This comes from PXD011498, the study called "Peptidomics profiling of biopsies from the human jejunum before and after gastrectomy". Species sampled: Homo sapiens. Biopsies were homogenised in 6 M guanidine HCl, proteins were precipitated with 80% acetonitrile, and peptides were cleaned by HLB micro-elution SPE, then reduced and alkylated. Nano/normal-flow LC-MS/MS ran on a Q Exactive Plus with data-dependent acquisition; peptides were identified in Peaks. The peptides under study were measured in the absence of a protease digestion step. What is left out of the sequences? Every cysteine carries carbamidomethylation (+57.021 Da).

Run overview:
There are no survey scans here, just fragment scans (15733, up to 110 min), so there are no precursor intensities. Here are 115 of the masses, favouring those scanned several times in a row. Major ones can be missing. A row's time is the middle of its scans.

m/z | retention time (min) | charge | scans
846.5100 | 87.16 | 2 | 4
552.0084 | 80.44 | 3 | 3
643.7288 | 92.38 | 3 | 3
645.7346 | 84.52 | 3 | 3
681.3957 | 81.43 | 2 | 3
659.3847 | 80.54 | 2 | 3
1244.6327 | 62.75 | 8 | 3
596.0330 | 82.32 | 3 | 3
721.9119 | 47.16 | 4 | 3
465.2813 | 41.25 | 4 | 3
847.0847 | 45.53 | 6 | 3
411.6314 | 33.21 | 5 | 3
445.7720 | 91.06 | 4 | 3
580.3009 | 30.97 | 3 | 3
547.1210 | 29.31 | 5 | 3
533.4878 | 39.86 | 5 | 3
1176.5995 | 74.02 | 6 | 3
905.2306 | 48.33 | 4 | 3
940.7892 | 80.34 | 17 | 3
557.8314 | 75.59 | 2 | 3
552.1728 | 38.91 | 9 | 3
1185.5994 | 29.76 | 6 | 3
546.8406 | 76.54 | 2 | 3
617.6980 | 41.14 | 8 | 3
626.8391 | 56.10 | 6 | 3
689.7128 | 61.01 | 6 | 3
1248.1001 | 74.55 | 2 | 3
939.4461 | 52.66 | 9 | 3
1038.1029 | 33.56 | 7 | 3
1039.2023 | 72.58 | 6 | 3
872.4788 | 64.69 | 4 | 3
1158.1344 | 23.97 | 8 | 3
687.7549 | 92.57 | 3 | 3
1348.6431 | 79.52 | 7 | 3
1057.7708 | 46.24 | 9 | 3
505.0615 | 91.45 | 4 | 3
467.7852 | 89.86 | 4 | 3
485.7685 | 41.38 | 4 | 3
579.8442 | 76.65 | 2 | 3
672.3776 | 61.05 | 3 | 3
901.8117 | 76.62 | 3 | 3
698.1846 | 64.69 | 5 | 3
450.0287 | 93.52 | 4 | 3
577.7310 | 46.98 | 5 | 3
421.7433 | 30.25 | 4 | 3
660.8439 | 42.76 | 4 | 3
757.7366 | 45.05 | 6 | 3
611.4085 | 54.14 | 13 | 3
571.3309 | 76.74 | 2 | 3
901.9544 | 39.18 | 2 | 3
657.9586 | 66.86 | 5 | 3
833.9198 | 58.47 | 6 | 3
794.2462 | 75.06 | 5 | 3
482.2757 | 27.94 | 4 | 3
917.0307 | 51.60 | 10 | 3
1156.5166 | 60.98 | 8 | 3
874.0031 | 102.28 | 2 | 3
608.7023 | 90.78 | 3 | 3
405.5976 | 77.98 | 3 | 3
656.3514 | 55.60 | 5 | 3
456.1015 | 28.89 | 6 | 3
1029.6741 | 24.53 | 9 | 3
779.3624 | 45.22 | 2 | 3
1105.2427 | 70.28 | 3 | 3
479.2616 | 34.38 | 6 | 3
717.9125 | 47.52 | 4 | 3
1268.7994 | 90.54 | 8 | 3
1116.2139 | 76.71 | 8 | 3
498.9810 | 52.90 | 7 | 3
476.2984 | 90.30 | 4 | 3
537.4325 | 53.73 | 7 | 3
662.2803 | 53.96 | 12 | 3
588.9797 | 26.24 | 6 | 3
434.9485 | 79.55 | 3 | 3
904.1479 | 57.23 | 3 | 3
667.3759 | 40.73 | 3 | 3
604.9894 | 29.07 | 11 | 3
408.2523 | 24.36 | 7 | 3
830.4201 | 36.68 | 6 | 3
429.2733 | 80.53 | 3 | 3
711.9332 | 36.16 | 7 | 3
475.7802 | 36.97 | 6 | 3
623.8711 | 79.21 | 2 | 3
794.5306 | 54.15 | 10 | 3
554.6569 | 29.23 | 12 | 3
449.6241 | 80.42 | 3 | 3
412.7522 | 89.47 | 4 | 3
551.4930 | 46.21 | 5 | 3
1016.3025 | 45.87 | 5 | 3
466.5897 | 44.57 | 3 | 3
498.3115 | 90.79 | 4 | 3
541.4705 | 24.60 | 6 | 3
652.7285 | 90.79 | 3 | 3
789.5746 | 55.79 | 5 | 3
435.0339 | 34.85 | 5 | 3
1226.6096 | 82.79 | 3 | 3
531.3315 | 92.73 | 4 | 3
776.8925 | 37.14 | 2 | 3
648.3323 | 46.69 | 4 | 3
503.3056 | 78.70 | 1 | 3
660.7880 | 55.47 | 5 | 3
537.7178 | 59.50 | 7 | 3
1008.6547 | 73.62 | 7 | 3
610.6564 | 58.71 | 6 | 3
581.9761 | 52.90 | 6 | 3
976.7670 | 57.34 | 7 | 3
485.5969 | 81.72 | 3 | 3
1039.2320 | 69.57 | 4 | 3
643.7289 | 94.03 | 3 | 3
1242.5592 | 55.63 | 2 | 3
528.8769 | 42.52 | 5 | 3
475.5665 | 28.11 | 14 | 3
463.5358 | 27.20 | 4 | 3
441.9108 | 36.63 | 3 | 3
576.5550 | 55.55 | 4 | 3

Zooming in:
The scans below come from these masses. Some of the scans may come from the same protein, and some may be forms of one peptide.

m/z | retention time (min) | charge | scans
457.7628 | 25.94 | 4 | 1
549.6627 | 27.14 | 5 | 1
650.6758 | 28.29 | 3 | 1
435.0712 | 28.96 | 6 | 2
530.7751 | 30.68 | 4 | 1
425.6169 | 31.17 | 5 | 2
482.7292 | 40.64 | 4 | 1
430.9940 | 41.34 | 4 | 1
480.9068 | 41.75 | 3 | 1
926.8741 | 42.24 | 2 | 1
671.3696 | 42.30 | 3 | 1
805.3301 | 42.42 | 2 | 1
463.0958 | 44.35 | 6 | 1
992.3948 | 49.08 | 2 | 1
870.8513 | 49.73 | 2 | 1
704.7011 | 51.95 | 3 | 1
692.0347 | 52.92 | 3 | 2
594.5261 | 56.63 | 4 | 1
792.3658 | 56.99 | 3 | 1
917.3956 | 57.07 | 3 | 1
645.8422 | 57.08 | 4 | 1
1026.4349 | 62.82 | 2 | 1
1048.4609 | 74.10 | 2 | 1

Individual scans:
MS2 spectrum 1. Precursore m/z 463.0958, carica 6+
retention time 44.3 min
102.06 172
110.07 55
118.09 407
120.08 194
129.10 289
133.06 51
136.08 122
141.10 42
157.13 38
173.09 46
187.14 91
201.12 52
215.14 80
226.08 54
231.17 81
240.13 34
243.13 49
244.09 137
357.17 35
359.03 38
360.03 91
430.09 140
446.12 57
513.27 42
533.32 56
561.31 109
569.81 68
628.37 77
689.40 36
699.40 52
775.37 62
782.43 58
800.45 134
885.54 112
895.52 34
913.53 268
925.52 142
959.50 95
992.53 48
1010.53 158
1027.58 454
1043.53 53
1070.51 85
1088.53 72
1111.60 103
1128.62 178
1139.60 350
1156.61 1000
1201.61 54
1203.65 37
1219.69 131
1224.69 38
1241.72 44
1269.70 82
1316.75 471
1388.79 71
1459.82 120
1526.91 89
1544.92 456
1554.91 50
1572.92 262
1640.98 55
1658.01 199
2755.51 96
Match: RAYGLKSGLKKQELLEALTKHFQD (90%)
Source protein: X-ray repair cross-complementing protein 6 (XRCC6, P12956)
Assigned peaks: 102.06 (Imm-E), 110.07 (Imm-H), 120.08 (Imm-F), 136.08 (Imm-Y), 244.09 (y2-H2O), 533.32 (a5), 561.31 (b5), 689.40 (b6), 775.37 (y6), 1070.51 (y9-H2O), 1088.53 (y9), 1201.61 (y10), 1459.82 (b13), 1544.92 (a14), 1554.91 (b14-H2O), 1572.92 (b14)

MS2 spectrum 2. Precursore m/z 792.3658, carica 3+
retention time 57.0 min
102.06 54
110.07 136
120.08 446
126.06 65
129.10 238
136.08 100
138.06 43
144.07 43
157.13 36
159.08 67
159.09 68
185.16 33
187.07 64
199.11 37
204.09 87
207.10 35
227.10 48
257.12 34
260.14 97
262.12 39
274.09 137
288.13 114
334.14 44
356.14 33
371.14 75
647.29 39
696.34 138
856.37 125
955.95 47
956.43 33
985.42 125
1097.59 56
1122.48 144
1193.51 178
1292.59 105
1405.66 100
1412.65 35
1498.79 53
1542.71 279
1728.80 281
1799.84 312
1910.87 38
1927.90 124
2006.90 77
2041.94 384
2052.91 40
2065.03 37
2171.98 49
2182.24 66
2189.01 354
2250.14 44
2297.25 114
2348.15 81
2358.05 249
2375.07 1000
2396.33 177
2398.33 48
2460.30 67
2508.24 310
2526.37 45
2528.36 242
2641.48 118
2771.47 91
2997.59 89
Match: DAFNQAWHLVAHECPNYFR (99%)
Source protein: Aflatoxin B1 aldehyde reductase member 2 (AKR7A2, O43488)
Assigned peaks: 102.06 (Imm-E), 110.07 (Imm-H), 120.08 (Imm-F), 136.08 (Imm-Y), 159.08 (a2), 159.09 (Imm-W), 187.07 (b2), 262.12 (int. FN), 334.14 (b3), 696.34 (y5), 856.37 (y6), 955.95 (y15-NH3^2+), 985.42 (y7), 1122.48 (y8), 1193.51 (y9), 1292.59 (y10), 1405.66 (y11), 1542.71 (y12), 1728.80 (y13), 1799.84 (y14), 1910.87 (y15-NH3), 1927.90 (y15), 2041.94 (y16), 2171.98 (y17-NH3), 2189.01 (y17), 2375.07 (parent)

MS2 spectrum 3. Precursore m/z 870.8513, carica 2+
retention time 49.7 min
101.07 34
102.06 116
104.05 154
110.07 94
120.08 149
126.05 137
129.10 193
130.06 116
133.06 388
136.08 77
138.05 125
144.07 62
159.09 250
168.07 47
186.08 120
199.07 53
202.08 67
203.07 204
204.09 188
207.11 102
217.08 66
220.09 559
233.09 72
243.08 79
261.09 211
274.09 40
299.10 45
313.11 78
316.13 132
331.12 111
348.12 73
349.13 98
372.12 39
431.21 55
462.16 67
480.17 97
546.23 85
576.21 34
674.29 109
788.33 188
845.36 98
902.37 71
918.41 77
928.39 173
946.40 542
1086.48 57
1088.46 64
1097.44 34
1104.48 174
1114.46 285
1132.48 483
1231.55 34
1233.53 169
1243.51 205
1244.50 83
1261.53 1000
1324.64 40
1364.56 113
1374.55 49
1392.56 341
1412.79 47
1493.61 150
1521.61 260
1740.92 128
Match: [Acetyl]-MTRDQNGTWEMESN (99%)
Source protein: Retinol-binding protein 2 (RBP2, P50120)
Assigned peaks: 102.06 (Imm-E), 104.05 (Imm-M), 133.06 (y1), 159.09 (Imm-W), 199.07 (int. ES-H2O), 202.08 (y2-H2O), 203.07 (y2-NH3), 217.08 (int. ES), 220.09 (y2), 233.09 (int. EM-CO), 243.08 (int. EM-H2O), 261.09 (int. EM), 316.13 (int. WE), 331.12 (y3-H2O), 348.12 (int. MES), 349.13 (y3), 431.21 (b3), 462.16 (y4-H2O), 480.17 (y4), 546.23 (b4), 576.21 (int. WEME), 674.29 (b5), 788.33 (b6), 845.36 (b7), 918.41 (a8), 928.39 (b8-H2O), 946.40 (b8), 1104.48 (a9), 1132.48 (b9), 1233.53 (a10), 1243.51 (b10-H2O), 1244.50 (b10-NH3), 1261.53 (b10), 1374.55 (b11-H2O), 1392.56 (b11), 1493.61 (a12), 1521.61 (b12)

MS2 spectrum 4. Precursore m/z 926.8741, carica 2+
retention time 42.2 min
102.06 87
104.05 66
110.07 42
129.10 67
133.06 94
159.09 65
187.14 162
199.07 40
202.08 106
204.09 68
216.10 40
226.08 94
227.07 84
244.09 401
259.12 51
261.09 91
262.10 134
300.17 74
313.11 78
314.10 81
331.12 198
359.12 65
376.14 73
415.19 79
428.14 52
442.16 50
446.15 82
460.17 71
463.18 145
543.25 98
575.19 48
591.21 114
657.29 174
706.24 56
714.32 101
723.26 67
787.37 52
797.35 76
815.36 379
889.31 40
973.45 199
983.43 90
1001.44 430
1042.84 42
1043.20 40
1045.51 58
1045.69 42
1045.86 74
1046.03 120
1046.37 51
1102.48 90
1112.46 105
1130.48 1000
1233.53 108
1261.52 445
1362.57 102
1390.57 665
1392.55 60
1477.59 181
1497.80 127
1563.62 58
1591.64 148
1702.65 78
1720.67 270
Match: [Acetyl]-TRDQNGTWEMESNEN (99%)
Source protein: Retinol-binding protein 2 (RBP2, P50120)
Assigned peaks: 102.06 (Imm-E), 104.05 (Imm-M), 133.06 (y1), 159.09 (Imm-W), 202.08 (int. SN), 244.09 (y2-H2O), 261.09 (int. EM), 262.10 (y2), 300.17 (b2), 313.11 (int. ESN-H2O), 331.12 (int. ESN), 359.12 (y3-NH3), 376.14 (y3), 415.19 (b3), 446.15 (y4-NH3), 460.17 (int. ESNE), 463.18 (y4), 543.25 (b4), 575.19 (y5-NH3), 657.29 (b5), 706.24 (y6-NH3), 714.32 (b6), 723.26 (y6), 787.37 (a7), 797.35 (b7-H2O), 815.36 (b7), 973.45 (a8), 983.43 (b8-H2O), 1001.44 (b8), 1102.48 (a9), 1112.46 (b9-H2O), 1130.48 (b9), 1233.53 (a10), 1261.52 (b10), 1362.57 (a11), 1390.57 (b11), 1477.59 (b12), 1591.64 (b13), 1720.67 (b14)

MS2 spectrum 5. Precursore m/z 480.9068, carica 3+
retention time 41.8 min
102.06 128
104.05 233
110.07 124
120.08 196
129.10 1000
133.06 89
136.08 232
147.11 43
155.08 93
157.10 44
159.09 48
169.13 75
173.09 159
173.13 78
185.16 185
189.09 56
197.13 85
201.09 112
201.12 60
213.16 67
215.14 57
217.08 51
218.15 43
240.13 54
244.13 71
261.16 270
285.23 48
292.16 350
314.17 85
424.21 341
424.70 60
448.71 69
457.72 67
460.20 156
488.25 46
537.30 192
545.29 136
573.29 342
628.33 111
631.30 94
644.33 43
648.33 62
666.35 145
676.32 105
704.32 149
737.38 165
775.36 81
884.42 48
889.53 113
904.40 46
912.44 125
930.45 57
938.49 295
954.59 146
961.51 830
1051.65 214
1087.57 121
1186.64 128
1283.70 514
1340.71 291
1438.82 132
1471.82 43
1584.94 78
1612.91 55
Match: SEKDIMAEIYKN (99%)
Source protein: Cathepsin B (CTSB, P07858)
Assigned peaks: 102.06 (Imm-E), 104.05 (Imm-M), 133.06 (y1), 136.08 (Imm-Y), 173.09 (b3^2+), 189.09 (a2), 217.08 (b2), 244.13 (y2-NH3), 261.16 (y2), 314.17 (int. AEI), 424.21 (y3), 460.20 (b4), 488.25 (int. KDIM), 537.30 (y4), 545.29 (a5), 573.29 (b5), 648.33 (y5-H2O), 666.35 (y5), 704.32 (b6), 737.38 (y6), 775.36 (b7), 904.40 (b8)

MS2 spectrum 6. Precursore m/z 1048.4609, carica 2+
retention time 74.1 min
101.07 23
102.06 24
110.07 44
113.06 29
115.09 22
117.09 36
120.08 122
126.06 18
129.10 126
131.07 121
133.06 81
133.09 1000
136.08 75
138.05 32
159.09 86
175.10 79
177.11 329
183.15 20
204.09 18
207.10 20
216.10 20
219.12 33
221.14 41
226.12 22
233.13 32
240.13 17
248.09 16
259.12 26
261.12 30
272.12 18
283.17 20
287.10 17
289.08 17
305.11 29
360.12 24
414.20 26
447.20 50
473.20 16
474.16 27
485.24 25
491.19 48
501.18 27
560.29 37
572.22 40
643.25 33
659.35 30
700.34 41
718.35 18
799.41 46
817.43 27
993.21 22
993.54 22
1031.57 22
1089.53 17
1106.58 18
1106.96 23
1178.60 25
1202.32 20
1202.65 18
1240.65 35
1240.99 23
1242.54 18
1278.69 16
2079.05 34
Match: GTPYWLVANSWNTDWGDN (90%)
Source protein: Cathepsin B (CTSB, P07858)
Assigned peaks: 133.06 (y1), 136.08 (Imm-Y), 159.09 (Imm-W), 248.09 (y2), 287.10 (y3-H2O), 305.11 (y3), 474.16 (y4-NH3), 491.19 (y4), 700.34 (b6-H2O), 718.35 (b6), 799.41 (b7-H2O), 817.43 (b7), 1089.53 (b10)

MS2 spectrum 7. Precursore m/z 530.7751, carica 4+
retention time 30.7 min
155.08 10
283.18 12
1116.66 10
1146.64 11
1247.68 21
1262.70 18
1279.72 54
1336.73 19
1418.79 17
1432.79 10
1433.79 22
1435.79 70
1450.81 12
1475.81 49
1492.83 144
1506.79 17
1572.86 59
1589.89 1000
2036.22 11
Match: NRGASQAGMTGYGRPRQIIS (60%)
Source protein: Transgelin (TAGLN, Q01995), if the peptide is right
Assigned peaks: 1146.64 (y10), 1247.68 (y11), 1506.79 (y14)

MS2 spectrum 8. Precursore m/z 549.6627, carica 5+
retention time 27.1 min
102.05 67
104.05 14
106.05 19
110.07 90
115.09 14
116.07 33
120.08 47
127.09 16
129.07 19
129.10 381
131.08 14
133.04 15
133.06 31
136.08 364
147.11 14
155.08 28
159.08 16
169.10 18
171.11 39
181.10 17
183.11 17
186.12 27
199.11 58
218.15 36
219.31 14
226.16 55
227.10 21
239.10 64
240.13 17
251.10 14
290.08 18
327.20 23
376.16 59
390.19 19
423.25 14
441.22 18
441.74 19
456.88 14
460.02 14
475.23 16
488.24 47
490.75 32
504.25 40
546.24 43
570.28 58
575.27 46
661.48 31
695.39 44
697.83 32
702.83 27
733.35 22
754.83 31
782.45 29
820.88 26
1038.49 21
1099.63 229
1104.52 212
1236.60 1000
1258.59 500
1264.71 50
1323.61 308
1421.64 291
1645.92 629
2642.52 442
Match: TPKCSKICEPGYSPTYKQDKHYG (99%)
Source protein: Cathepsin B (CTSB, P07858)
Assigned peaks: 102.05 (Imm-E), 110.07 (Imm-H), 127.09 (int. PG-CO), 133.04 (Imm-C(cam)), 136.08 (Imm-Y), 155.08 (int. PG), 171.11 (a2), 181.10 (b2-H2O), 199.11 (b2), 226.16 (int. PK), 227.10 (int. EP), 239.10 (y2), 290.08 (int. CE), 327.20 (b3), 376.16 (y3), 488.24 (b8^2+), 504.25 (y4), 570.28 (y9^2+), 702.83 (b12-NH3^2+), 733.35 (int. PTYKQD), 754.83 (b13^2+), 820.88 (y14^2+), 1038.49 (y8), 1104.52 (b9), 1236.60 (y10), 1258.59 (b11), 1323.61 (y11), 1421.64 (b12)

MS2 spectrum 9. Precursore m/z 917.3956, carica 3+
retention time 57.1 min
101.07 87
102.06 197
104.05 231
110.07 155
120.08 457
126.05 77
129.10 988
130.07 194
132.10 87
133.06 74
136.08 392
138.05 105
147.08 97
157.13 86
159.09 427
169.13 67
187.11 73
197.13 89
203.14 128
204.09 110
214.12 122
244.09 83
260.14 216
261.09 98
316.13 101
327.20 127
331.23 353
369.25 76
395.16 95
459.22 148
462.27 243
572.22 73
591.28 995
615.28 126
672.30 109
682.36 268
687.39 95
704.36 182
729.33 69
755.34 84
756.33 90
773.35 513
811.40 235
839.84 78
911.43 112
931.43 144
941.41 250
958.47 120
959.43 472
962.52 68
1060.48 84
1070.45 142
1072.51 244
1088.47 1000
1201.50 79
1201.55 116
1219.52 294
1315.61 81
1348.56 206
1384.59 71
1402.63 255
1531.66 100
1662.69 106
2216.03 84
Match: TRDQNGTWEMESNENFEGYMKAL (99%)
Source protein: Retinol-binding protein 2 (RBP2, P50120)
Assigned peaks: 101.07 (Imm-Q), 102.06 (Imm-E), 104.05 (Imm-M), 120.08 (Imm-F), 132.10 (y1), 136.08 (Imm-Y), 159.09 (Imm-W), 203.14 (y2), 244.09 (int. DQ), 260.14 (int. MK), 261.09 (int. EM), 316.13 (int. WE), 331.23 (y3), 462.27 (y4), 615.28 (b5), 672.30 (b6), 682.36 (y6), 755.34 (b7-H2O), 756.33 (b7-NH3), 773.35 (b7), 811.40 (y7), 839.84 (b14^2+), 941.41 (b8-H2O), 958.47 (y8), 959.43 (b8), 1060.48 (a9), 1070.45 (b9-H2O), 1072.51 (y9), 1088.47 (b9), 1201.50 (b10-H2O), 1201.55 (y10), 1219.52 (b10), 1348.56 (b11), 1402.63 (y12), 1531.66 (y13)

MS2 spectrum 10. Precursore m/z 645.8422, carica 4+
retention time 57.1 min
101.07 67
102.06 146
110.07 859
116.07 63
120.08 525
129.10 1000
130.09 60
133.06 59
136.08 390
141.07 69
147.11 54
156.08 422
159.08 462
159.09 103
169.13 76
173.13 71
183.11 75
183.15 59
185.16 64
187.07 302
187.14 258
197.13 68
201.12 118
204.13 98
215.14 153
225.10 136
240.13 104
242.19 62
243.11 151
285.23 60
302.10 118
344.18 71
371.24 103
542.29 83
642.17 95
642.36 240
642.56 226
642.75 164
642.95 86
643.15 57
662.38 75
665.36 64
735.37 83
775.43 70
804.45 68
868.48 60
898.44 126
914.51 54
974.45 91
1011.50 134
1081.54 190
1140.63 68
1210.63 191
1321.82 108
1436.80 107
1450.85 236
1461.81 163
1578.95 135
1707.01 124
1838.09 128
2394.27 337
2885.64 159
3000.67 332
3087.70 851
Match: DADSSIEKQVALLKALYGHGQISH (90%)
Source protein: Protachykinin-1 (TAC1, P20366)
Assigned peaks: 102.06 (Imm-E), 110.07 (Imm-H), 136.08 (Imm-Y), 156.08 (y1), 159.08 (a2), 187.07 (b2), 225.10 (y2-H2O), 243.11 (y2), 302.10 (b3), 974.45 (b9), 1011.50 (y9), 1210.63 (y11), 1436.80 (y13), 2394.27 (y22)

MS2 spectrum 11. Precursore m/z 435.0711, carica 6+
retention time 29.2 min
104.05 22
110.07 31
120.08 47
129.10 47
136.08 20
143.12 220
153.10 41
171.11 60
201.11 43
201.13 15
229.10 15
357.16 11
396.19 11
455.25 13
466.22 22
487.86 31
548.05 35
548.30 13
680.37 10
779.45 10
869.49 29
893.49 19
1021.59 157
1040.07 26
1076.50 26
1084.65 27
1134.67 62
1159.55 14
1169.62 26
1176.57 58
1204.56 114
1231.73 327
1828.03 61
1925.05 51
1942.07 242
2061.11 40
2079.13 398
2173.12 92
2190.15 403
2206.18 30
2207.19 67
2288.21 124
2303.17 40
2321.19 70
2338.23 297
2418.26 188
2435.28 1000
Match: AVPMQHNNRPTQPLKGRTVRASF (99%)
Source protein: Carbonic anhydrase 1 (CA1, P00915)
Assigned peaks: 104.05 (Imm-M), 110.07 (Imm-H), 120.08 (Imm-F), 143.12 (a2), 153.10 (b2-H2O), 171.11 (b2), 201.11 (int. PM-CO), 229.10 (int. PM), 357.16 (int. PMQ), 680.37 (y6), 779.45 (y14^2+), 893.49 (y8), 1021.59 (y9), 1040.07 (y18^2+), 1134.67 (y10), 1169.62 (y20^2+), 1231.73 (y11), 1828.03 (y16), 1925.05 (y17-NH3), 1942.07 (y17), 2061.11 (y18-H2O), 2079.13 (y18), 2190.15 (y19-NH3), 2207.19 (y19), 2321.19 (y20-NH3), 2338.23 (y20), 2418.26 (y21-NH3), 2435.28 (y21)

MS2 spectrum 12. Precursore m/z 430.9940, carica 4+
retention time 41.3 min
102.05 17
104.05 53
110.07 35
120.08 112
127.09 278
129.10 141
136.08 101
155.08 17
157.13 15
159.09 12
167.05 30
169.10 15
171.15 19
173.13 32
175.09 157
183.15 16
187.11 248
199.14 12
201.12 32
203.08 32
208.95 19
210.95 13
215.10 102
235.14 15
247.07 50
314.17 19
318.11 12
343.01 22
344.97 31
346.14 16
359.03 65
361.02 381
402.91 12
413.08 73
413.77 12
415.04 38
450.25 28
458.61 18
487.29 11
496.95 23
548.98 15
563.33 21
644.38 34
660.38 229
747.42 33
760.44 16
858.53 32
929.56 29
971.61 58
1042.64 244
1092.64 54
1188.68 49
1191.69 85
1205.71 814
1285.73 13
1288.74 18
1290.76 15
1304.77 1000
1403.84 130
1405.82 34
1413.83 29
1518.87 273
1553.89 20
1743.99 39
Match: AMDVVYALKRQGRTL (99%)
Source protein: Histone H4 (H4C1, P62805)
Assigned peaks: 104.05 (Imm-M), 136.08 (Imm-Y), 171.15 (int. VV-CO), 175.09 (a2), 187.11 (int. DV-CO), 199.14 (int. VV), 203.08 (b2), 215.10 (int. DV), 247.07 (int. MD), 314.17 (int. DVV), 318.11 (b3), 346.14 (int. MDV), 644.38 (y11-NH3^2+), 858.53 (y7), 971.61 (y8), 1042.64 (y9), 1188.68 (y10-NH3), 1205.71 (y10), 1304.77 (y11), 1403.84 (y12), 1518.87 (y13)

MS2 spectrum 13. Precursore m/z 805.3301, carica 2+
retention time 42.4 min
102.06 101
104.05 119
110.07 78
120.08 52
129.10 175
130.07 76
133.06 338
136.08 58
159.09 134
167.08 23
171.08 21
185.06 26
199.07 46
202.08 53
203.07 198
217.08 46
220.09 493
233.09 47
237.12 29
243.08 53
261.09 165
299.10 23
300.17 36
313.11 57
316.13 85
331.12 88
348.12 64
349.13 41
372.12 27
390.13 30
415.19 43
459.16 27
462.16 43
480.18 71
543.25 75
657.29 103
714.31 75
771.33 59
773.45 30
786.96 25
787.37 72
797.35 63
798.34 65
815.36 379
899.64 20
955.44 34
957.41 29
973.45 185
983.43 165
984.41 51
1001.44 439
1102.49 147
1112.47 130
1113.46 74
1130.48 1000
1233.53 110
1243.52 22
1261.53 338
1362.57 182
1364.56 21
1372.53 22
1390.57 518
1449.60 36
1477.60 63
Against scan 3, the neutral mass is about 131.04 Da lighter. Shared peaks include that scan's y1, y2, y3 and y4. Moved by the same mass: scan 3's b3 to 300.17 (b2 here), b4 to 415.19 (b3 here), b5 to 543.25 (b4 here), b6 to 657.29 (b5 here), b7 to 714.31 (b6 here).
Match: [Acetyl]-TRDQNGTWEMESN (99%)
Source protein: Retinol-binding protein 2 (RBP2, P50120)
Assigned peaks: 102.06 (Imm-E), 104.05 (Imm-M), 133.06 (y1), 159.09 (Imm-W), 199.07 (int. ES-H2O), 202.08 (y2-H2O), 203.07 (y2-NH3), 217.08 (int. ES), 220.09 (y2), 233.09 (int. EM-CO), 243.08 (int. EM-H2O), 261.09 (int. EM), 300.17 (b2), 316.13 (int. WE), 331.12 (y3-H2O), 348.12 (int. MES), 349.13 (y3), 372.12 (int. EME-H2O), 390.13 (int. EME), 415.19 (b3), 462.16 (y4-H2O), 480.18 (y4), 543.25 (b4), 657.29 (b5), 714.31 (b6), 787.37 (a7), 797.35 (b7-H2O), 798.34 (b7-NH3), 815.36 (b7), 973.45 (a8), 983.43 (b8-H2O), 984.41 (b8-NH3), 1001.44 (b8), 1102.49 (a9), 1112.47 (b9-H2O), 1113.46 (b9-NH3), 1130.48 (b9), 1233.53 (a10), 1243.52 (b10-H2O), 1261.53 (b10), 1362.57 (a11), 1390.57 (b11), 1449.60 (a12), 1477.60 (b12)

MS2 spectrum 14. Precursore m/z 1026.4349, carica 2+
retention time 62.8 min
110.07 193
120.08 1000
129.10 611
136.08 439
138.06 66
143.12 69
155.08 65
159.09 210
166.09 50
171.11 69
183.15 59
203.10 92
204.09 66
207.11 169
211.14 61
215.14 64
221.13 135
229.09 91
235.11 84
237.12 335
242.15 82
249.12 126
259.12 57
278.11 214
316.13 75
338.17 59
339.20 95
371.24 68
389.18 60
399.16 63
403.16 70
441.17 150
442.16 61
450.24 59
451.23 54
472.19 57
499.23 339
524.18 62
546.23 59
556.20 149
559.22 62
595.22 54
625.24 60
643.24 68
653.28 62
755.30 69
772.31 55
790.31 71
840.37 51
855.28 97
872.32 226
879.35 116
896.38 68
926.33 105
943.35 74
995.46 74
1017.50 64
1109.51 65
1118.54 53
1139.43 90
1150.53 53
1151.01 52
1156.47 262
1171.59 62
Match: NYYDMNAANVGWNNSTFA (99%)
Source protein: Macrophage migration inhibitory factor (MIF, P14174)
Assigned peaks: 120.08 (Imm-F), 136.08 (Imm-Y), 159.09 (Imm-W), 221.13 (int. TF-CO), 229.09 (int. NN), 237.12 (y2), 249.12 (int. TF), 278.11 (b2), 338.17 (y3), 441.17 (b3), 442.16 (int. YYD), 472.19 (int. GWNN), 524.18 (int. YDMN), 556.20 (b4), 653.28 (y6), 855.28 (b7-NH3), 872.32 (b7), 879.35 (y8-NH3), 896.38 (y8), 926.33 (b8-NH3), 943.35 (b8), 995.46 (y9), 1109.51 (y10), 1139.43 (b10-NH3), 1156.47 (b10)

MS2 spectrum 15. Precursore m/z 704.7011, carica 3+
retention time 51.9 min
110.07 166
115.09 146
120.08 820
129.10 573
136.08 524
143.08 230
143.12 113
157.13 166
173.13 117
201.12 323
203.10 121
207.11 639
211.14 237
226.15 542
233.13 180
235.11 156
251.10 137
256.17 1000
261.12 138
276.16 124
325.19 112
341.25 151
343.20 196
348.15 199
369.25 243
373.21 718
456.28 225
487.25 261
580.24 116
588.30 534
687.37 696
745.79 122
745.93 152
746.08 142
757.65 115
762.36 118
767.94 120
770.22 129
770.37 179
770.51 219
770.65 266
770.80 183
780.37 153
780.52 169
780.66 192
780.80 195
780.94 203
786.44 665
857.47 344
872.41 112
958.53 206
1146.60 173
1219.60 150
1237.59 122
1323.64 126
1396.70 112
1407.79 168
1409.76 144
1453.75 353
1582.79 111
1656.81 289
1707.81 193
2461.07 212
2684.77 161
Match: AALLSPYSYSTTAVVTNPKE (99%)
Source protein: Transthyretin (TTR, P02766)
Assigned peaks: 115.09 (a2), 136.08 (Imm-Y), 143.08 (b2), 173.13 (int. LS-CO), 201.12 (int. LS), 203.10 (int. TT), 226.15 (int. PK), 233.13 (int. PY-CO), 251.10 (int. YS), 256.17 (b3), 261.12 (int. PY), 276.16 (y2), 341.25 (a4), 348.15 (int. SPY), 369.25 (b4), 373.21 (y3), 456.28 (b5), 487.25 (y4), 588.30 (y5), 687.37 (y6), 786.44 (y7), 857.47 (y8), 958.53 (y9), 1146.60 (y11), 1396.70 (y13), 1656.81 (y15)

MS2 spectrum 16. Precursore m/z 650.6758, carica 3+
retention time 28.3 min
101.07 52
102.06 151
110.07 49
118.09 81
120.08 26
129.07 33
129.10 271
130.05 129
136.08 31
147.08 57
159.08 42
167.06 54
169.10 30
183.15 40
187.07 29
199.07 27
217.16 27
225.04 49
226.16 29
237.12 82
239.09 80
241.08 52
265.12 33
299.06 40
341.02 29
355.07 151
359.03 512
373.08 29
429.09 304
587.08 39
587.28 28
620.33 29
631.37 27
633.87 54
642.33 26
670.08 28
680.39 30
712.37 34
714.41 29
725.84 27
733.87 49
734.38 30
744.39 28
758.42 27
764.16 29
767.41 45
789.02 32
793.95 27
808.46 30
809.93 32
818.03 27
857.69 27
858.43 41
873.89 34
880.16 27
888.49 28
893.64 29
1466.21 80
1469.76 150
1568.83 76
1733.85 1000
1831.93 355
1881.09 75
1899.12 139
Match: TYTEHAKRKTVTAMDVV (90%)
Source protein: Histone H4 (H4C1, P62805)
Assigned peaks: 102.06 (Imm-E), 110.07 (Imm-H), 118.09 (y1), 136.08 (Imm-Y), 217.16 (y2), 237.12 (a2), 265.12 (b2), 734.38 (y7), 744.39 (b13^2+), 809.93 (b14^2+), 858.43 (b15-H2O^2+), 1733.85 (b15), 1831.93 (y16-NH3)

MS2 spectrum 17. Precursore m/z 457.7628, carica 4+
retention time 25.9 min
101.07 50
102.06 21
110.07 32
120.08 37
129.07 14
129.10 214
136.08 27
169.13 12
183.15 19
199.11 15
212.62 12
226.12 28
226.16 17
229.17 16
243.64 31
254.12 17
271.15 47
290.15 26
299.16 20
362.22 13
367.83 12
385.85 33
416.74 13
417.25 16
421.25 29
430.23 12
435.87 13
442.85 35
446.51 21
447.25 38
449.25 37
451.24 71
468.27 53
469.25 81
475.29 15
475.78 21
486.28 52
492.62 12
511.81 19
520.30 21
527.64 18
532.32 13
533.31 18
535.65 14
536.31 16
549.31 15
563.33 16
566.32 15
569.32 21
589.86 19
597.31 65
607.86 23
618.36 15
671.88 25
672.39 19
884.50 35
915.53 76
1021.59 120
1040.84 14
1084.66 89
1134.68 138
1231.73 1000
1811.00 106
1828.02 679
Compared with scan 11, this peptide measures about 777.36 Da lighter. The peaks in common include that scan's y9, y10 and y11.
Match: NRPTQPLKGRTVRASF (90%)
Source protein: Carbonic anhydrase 1 (CA1, P00915)
Assigned peaks: 101.07 (Imm-Q), 120.08 (Imm-F), 199.11 (int. PT), 226.12 (b4-H2O^2+), 254.12 (b2-NH3), 271.15 (b2), 290.15 (b5-H2O^2+), 299.16 (b5^2+), 417.25 (b11^3+), 447.25 (y8^2+), 451.24 (b4-H2O), 468.27 (b8^2+), 469.25 (b4), 566.32 (b10-NH3^2+), 569.32 (a5), 597.31 (b5), 607.86 (y11-NH3^2+), 671.88 (y12-NH3^2+), 1021.59 (y9), 1134.68 (y10), 1231.73 (y11), 1828.02 (parent)

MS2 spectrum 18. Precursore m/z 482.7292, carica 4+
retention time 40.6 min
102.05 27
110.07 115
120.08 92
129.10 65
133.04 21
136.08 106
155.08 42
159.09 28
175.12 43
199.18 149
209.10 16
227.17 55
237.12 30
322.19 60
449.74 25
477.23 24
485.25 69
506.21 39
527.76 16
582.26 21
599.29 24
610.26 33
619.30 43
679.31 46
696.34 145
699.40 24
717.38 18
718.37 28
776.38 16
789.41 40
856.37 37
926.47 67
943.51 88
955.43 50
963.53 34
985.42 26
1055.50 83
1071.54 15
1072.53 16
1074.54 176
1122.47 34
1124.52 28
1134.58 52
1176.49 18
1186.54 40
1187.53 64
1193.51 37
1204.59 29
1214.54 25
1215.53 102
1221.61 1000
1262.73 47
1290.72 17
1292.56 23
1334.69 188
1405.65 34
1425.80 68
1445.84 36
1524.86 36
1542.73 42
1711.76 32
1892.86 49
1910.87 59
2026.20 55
Against scan 2, the neutral mass is about 447.19 Da lighter. Recurring here: scan 2's y5, y6, y7, y8, y9, y10, y11 and y12.
Match: QAWHLVAHECPNYFR (99%)
Source protein: Aflatoxin B1 aldehyde reductase member 2 (AKR7A2, O43488)
Assigned peaks: 102.05 (Imm-E), 110.07 (Imm-H), 120.08 (Imm-F), 133.04 (Imm-C(cam)), 136.08 (Imm-Y), 159.09 (Imm-W), 175.12 (y1), 322.19 (y2), 485.25 (y3), 506.21 (b4-NH3), 527.76 (b9-H2O^2+), 582.26 (y4-NH3), 599.29 (y4), 619.30 (b5-NH3), 679.31 (y5-NH3), 696.34 (y5), 717.38 (b6-H2O), 718.37 (b6-NH3), 789.41 (b7-NH3), 856.37 (y6), 926.47 (b8-NH3), 985.42 (y7), 1055.50 (b9-NH3), 1072.53 (b9), 1122.47 (y8), 1176.49 (y9-NH3), 1193.51 (y9), 1214.54 (b10-H2O), 1215.53 (b10-NH3), 1292.56 (y10), 1405.65 (y11), 1542.73 (y12), 1711.76 (y13-NH3)

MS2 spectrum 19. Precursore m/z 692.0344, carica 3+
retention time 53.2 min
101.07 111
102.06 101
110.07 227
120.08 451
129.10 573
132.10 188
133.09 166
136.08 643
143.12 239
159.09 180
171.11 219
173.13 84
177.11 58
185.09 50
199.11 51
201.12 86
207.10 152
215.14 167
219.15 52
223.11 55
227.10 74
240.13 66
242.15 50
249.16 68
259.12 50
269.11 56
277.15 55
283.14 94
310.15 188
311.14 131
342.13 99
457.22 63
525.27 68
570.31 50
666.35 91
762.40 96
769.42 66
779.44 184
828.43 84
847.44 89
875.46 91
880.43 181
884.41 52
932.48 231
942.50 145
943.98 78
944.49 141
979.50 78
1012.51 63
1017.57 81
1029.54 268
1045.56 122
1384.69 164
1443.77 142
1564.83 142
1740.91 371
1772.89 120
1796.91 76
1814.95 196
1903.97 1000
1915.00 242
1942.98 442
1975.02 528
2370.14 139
Match: VAYWRQAGLSYIRYSQI (99%)
Source protein: ATP synthase subunit epsilon-like protein, mitochondrial (ATP5F1EP2, Q5VTU8) (or a close relative)
Assigned peaks: 101.07 (Imm-Q), 132.10 (y1), 136.08 (Imm-Y), 143.12 (a2), 159.09 (Imm-W), 171.11 (b2), 173.13 (int. LS-CO), 201.12 (int. LS), 242.15 (y2-H2O), 249.16 (int. YI-CO), 277.15 (int. YI), 666.35 (y5), 769.42 (y13-NH3^2+), 779.44 (y6), 875.46 (b7), 932.48 (b8), 942.50 (y7), 943.98 (y15-NH3^2+), 944.49 (y15-NH3^2+ M+1), 979.50 (y16-NH3^2+), 1012.51 (y8-NH3), 1017.57 (a9), 1029.54 (y8), 1045.56 (b9), 1564.83 (b13), 1740.91 (y14), 1796.91 (b15-H2O), 1814.95 (b15), 1903.97 (y15), 1915.00 (a16), 1942.98 (b16), 1975.02 (y16)

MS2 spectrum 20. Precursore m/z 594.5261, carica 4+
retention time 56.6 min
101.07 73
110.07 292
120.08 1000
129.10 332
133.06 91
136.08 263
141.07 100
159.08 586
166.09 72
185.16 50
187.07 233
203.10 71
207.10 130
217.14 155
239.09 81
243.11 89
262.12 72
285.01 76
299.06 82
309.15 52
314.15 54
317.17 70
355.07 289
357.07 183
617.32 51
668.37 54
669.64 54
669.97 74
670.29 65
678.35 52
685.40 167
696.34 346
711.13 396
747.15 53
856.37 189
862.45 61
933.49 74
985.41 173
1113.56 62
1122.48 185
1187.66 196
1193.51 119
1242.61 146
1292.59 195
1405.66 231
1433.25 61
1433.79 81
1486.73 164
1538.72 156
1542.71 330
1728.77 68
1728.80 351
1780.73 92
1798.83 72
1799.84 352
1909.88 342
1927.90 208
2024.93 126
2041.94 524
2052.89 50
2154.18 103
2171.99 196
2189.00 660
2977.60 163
The same neutral mass as scan 2, at another charge and at about the same time. Shared peaks include that scan's y10, y11, y12, y13, y14, y15, y16 and y17.
Match: DAFNQAWHLVAHECPNYFR (99%)
Source protein: Aflatoxin B1 aldehyde reductase member 2 (AKR7A2, O43488)
Assigned peaks: 101.07 (Imm-Q), 110.07 (Imm-H), 120.08 (Imm-F), 136.08 (Imm-Y), 159.08 (a2), 187.07 (b2), 243.11 (int. NQ), 262.12 (int. FN), 314.15 (int. NQA), 696.34 (y5), 856.37 (y6), 985.41 (y7), 1122.48 (y8), 1193.51 (y9), 1292.59 (y10), 1405.66 (y11), 1542.71 (y12), 1728.80 (y13), 1799.84 (y14), 1909.88 (y15-H2O), 1927.90 (y15), 2024.93 (y16-NH3), 2041.94 (y16), 2171.99 (y17-NH3), 2189.00 (y17)

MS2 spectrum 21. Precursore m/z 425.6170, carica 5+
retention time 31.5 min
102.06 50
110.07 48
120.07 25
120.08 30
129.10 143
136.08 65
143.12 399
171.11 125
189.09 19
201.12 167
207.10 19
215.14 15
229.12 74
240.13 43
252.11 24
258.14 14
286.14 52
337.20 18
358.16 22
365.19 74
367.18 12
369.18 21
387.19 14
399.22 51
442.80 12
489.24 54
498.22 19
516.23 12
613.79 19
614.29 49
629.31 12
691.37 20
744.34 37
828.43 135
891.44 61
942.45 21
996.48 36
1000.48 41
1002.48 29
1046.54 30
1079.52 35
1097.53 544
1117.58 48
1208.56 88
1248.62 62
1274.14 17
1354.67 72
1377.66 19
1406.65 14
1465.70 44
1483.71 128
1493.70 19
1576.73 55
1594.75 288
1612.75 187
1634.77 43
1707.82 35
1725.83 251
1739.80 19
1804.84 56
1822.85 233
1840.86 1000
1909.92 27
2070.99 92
Match: LGLDLEEKEPGDHERAKST (99%)
Source protein: Small integral membrane protein 24 (SMIM24, O75264)
Assigned peaks: 102.06 (y1-H2O), 110.07 (Imm-H), 120.07 (y1), 143.12 (a2), 171.11 (b2), 189.09 (y2-H2O), 201.12 (int. LD-CO), 207.10 (y2), 229.12 (int. LD), 240.13 (int. EK-H2O), 258.14 (int. EK), 286.14 (int. GLD), 358.16 (int. DLE), 369.18 (int. EEK-H2O), 387.19 (int. EEK), 399.22 (b4), 516.23 (int. EEKE), 613.79 (y11^2+), 614.29 (y16^3+), 691.37 (y6), 828.43 (y7), 1000.48 (y9), 1079.52 (y10-H2O), 1097.53 (y10), 1208.56 (y11-H2O), 1354.67 (y12), 1465.70 (y13-H2O), 1483.71 (y13), 1594.75 (y14-H2O), 1612.75 (y14), 1707.82 (y15-H2O), 1725.83 (y15), 1822.85 (y16-H2O), 1840.86 (y16)

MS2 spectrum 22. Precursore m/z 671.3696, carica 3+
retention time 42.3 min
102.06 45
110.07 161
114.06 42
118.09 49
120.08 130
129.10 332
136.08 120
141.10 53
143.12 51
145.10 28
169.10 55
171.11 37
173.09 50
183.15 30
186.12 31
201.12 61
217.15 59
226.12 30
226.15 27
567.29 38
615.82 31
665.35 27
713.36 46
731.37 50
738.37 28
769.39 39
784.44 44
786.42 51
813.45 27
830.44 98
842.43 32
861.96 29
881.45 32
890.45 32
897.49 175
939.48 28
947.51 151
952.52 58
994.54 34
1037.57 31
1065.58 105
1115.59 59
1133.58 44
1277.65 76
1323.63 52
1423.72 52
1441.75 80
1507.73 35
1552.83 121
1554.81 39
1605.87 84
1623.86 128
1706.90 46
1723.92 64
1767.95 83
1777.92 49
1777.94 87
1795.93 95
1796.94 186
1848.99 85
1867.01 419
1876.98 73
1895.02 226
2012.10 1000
Match: [Acetyl]-ASGNARIGKPAPDFKATAVV (99%)
Source protein: Peroxiredoxin-2 (PRDX2, P32119)
Assigned peaks: 114.06 (b1), 118.09 (y1), 120.08 (Imm-F), 173.09 (a2), 217.15 (y2), 769.39 (b8), 897.49 (b9), 939.48 (b19-NH3^2+), 947.51 (y9), 994.54 (b10), 1065.58 (b11), 1115.59 (y11), 1277.65 (b13), 1552.83 (b15), 1605.87 (b16-H2O), 1623.86 (b16), 1706.90 (b17-H2O), 1767.95 (a18), 1777.94 (b18-H2O), 1795.93 (b18), 1796.94 (b18 M+1), 1867.01 (a19), 1876.98 (b19-H2O), 1895.02 (b19), 2012.10 (parent)

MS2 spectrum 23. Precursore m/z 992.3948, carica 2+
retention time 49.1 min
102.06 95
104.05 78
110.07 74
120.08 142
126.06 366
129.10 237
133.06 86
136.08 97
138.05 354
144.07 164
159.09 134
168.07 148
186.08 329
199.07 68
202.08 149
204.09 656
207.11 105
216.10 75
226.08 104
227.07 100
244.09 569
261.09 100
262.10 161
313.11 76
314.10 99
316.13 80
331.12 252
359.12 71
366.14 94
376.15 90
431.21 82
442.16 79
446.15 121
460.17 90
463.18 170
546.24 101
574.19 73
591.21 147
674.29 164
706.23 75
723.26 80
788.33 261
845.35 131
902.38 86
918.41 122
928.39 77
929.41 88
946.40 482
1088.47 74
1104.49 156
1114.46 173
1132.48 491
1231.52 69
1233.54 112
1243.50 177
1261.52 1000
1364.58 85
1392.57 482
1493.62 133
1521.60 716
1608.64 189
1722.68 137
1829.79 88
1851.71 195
Relative to scan 4, this peptide measures about 131.04 Da heavier. Recurring here: that scan's y1, y2, y3, y4 and y6. Shifted by that mass: that scan's b2 to 431.21 (b3 here), b3 to 546.24 (b4 here), b4 to 674.29 (b5 here), b5 to 788.33 (b6 here), b6 to 845.35 (b7 here).
Match: [Acetyl]-MTRDQNGTWEMESNEN (99%)
Source protein: Retinol-binding protein 2 (RBP2, P50120)
Assigned peaks: 102.06 (Imm-E), 104.05 (Imm-M), 133.06 (y1), 159.09 (Imm-W), 202.08 (int. SN), 244.09 (y2-H2O), 261.09 (int. EM), 262.10 (y2), 313.11 (int. ESN-H2O), 316.13 (int. WE), 331.12 (int. ESN), 359.12 (y3-NH3), 376.15 (y3), 431.21 (b3), 446.15 (y4-NH3), 460.17 (int. ESNE), 463.18 (y4), 546.24 (b4), 674.29 (b5), 706.23 (y6-NH3), 723.26 (y6), 788.33 (b6), 845.35 (b7), 918.41 (a8), 928.39 (b8-H2O), 946.40 (b8), 1104.49 (a9), 1114.46 (b9-H2O), 1132.48 (b9), 1243.50 (b10-H2O), 1261.52 (b10), 1364.58 (a11), 1392.57 (b11), 1493.62 (a12), 1521.60 (b12), 1608.64 (b13), 1722.68 (b14)

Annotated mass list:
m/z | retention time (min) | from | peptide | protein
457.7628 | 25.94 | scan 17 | NRPTQPLKGRTVRASF | CA1
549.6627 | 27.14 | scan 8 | TPKCSKICEPGYSPTYKQDKHYG | CTSB
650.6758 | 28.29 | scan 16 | TYTEHAKRKTVTAMDVV | H4C1
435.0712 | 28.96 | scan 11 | AVPMQHNNRPTQPLKGRTVRASF | CA1
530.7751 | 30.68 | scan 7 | NRGASQAGMTGYGRPRQIIS (uncertain) | TAGLN, if the peptide is right
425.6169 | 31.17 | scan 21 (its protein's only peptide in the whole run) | LGLDLEEKEPGDHERAKST | SMIM24 (rests on one peptide)
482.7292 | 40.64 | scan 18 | QAWHLVAHECPNYFR | AKR7A2
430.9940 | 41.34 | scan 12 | AMDVVYALKRQGRTL | H4C1
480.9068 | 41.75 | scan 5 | SEKDIMAEIYKN | CTSB
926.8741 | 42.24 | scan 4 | [Acetyl]-TRDQNGTWEMESNEN | RBP2
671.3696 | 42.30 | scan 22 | [Acetyl]-ASGNARIGKPAPDFKATAVV | PRDX2
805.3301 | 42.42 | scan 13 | [Acetyl]-TRDQNGTWEMESN | RBP2
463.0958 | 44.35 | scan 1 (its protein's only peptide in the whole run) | RAYGLKSGLKKQELLEALTKHFQD | XRCC6 (rests on one peptide)
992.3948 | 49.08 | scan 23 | [Acetyl]-MTRDQNGTWEMESNEN | RBP2
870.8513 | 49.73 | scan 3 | [Acetyl]-MTRDQNGTWEMESN | RBP2
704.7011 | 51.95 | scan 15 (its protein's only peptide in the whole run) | AALLSPYSYSTTAVVTNPKE | TTR (rests on one peptide)
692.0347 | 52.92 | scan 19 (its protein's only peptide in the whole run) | VAYWRQAGLSYIRYSQI | ATP5F1EP2 (or a close relative) (rests on one peptide)
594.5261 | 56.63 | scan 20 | DAFNQAWHLVAHECPNYFR | AKR7A2
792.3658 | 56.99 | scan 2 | DAFNQAWHLVAHECPNYFR | AKR7A2
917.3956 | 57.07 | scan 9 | TRDQNGTWEMESNENFEGYMKAL | RBP2
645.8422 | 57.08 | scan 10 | DADSSIEKQVALLKALYGHGQISH | TAC1
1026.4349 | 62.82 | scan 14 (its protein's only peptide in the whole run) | NYYDMNAANVGWNNSTFA | MIF (rests on one peptide)
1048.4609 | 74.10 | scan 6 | GTPYWLVANSWNTDWGDN | CTSB

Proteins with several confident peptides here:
- Scans 2, 18 and 20: 2 peptides of Aflatoxin B1 aldehyde reductase member 2 (AKR7A2, O43488). These scans cover residues 341-359 of its 359 residues.
- Scans 3, 4, 9, 13 and 23: 5 peptides of Retinol-binding protein 2 (RBP2, P50120). These scans cover residues 1-24 of its 134 residues.
- Scans 5, 6 and 8: 3 peptides of Cathepsin B (CTSB, P07858). These scans cover residues 204-226, 235-246 and 290-307 of its 339 residues.
- Scans 11 and 17: 2 peptides of Carbonic anhydrase 1 (CA1, P00915). These scans cover residues 239-261 of its 261 residues.
- Scans 12 and 16: 2 peptides of Histone H4 (H4C1, P62805). These scans cover residues 72-98 of its 103 residues.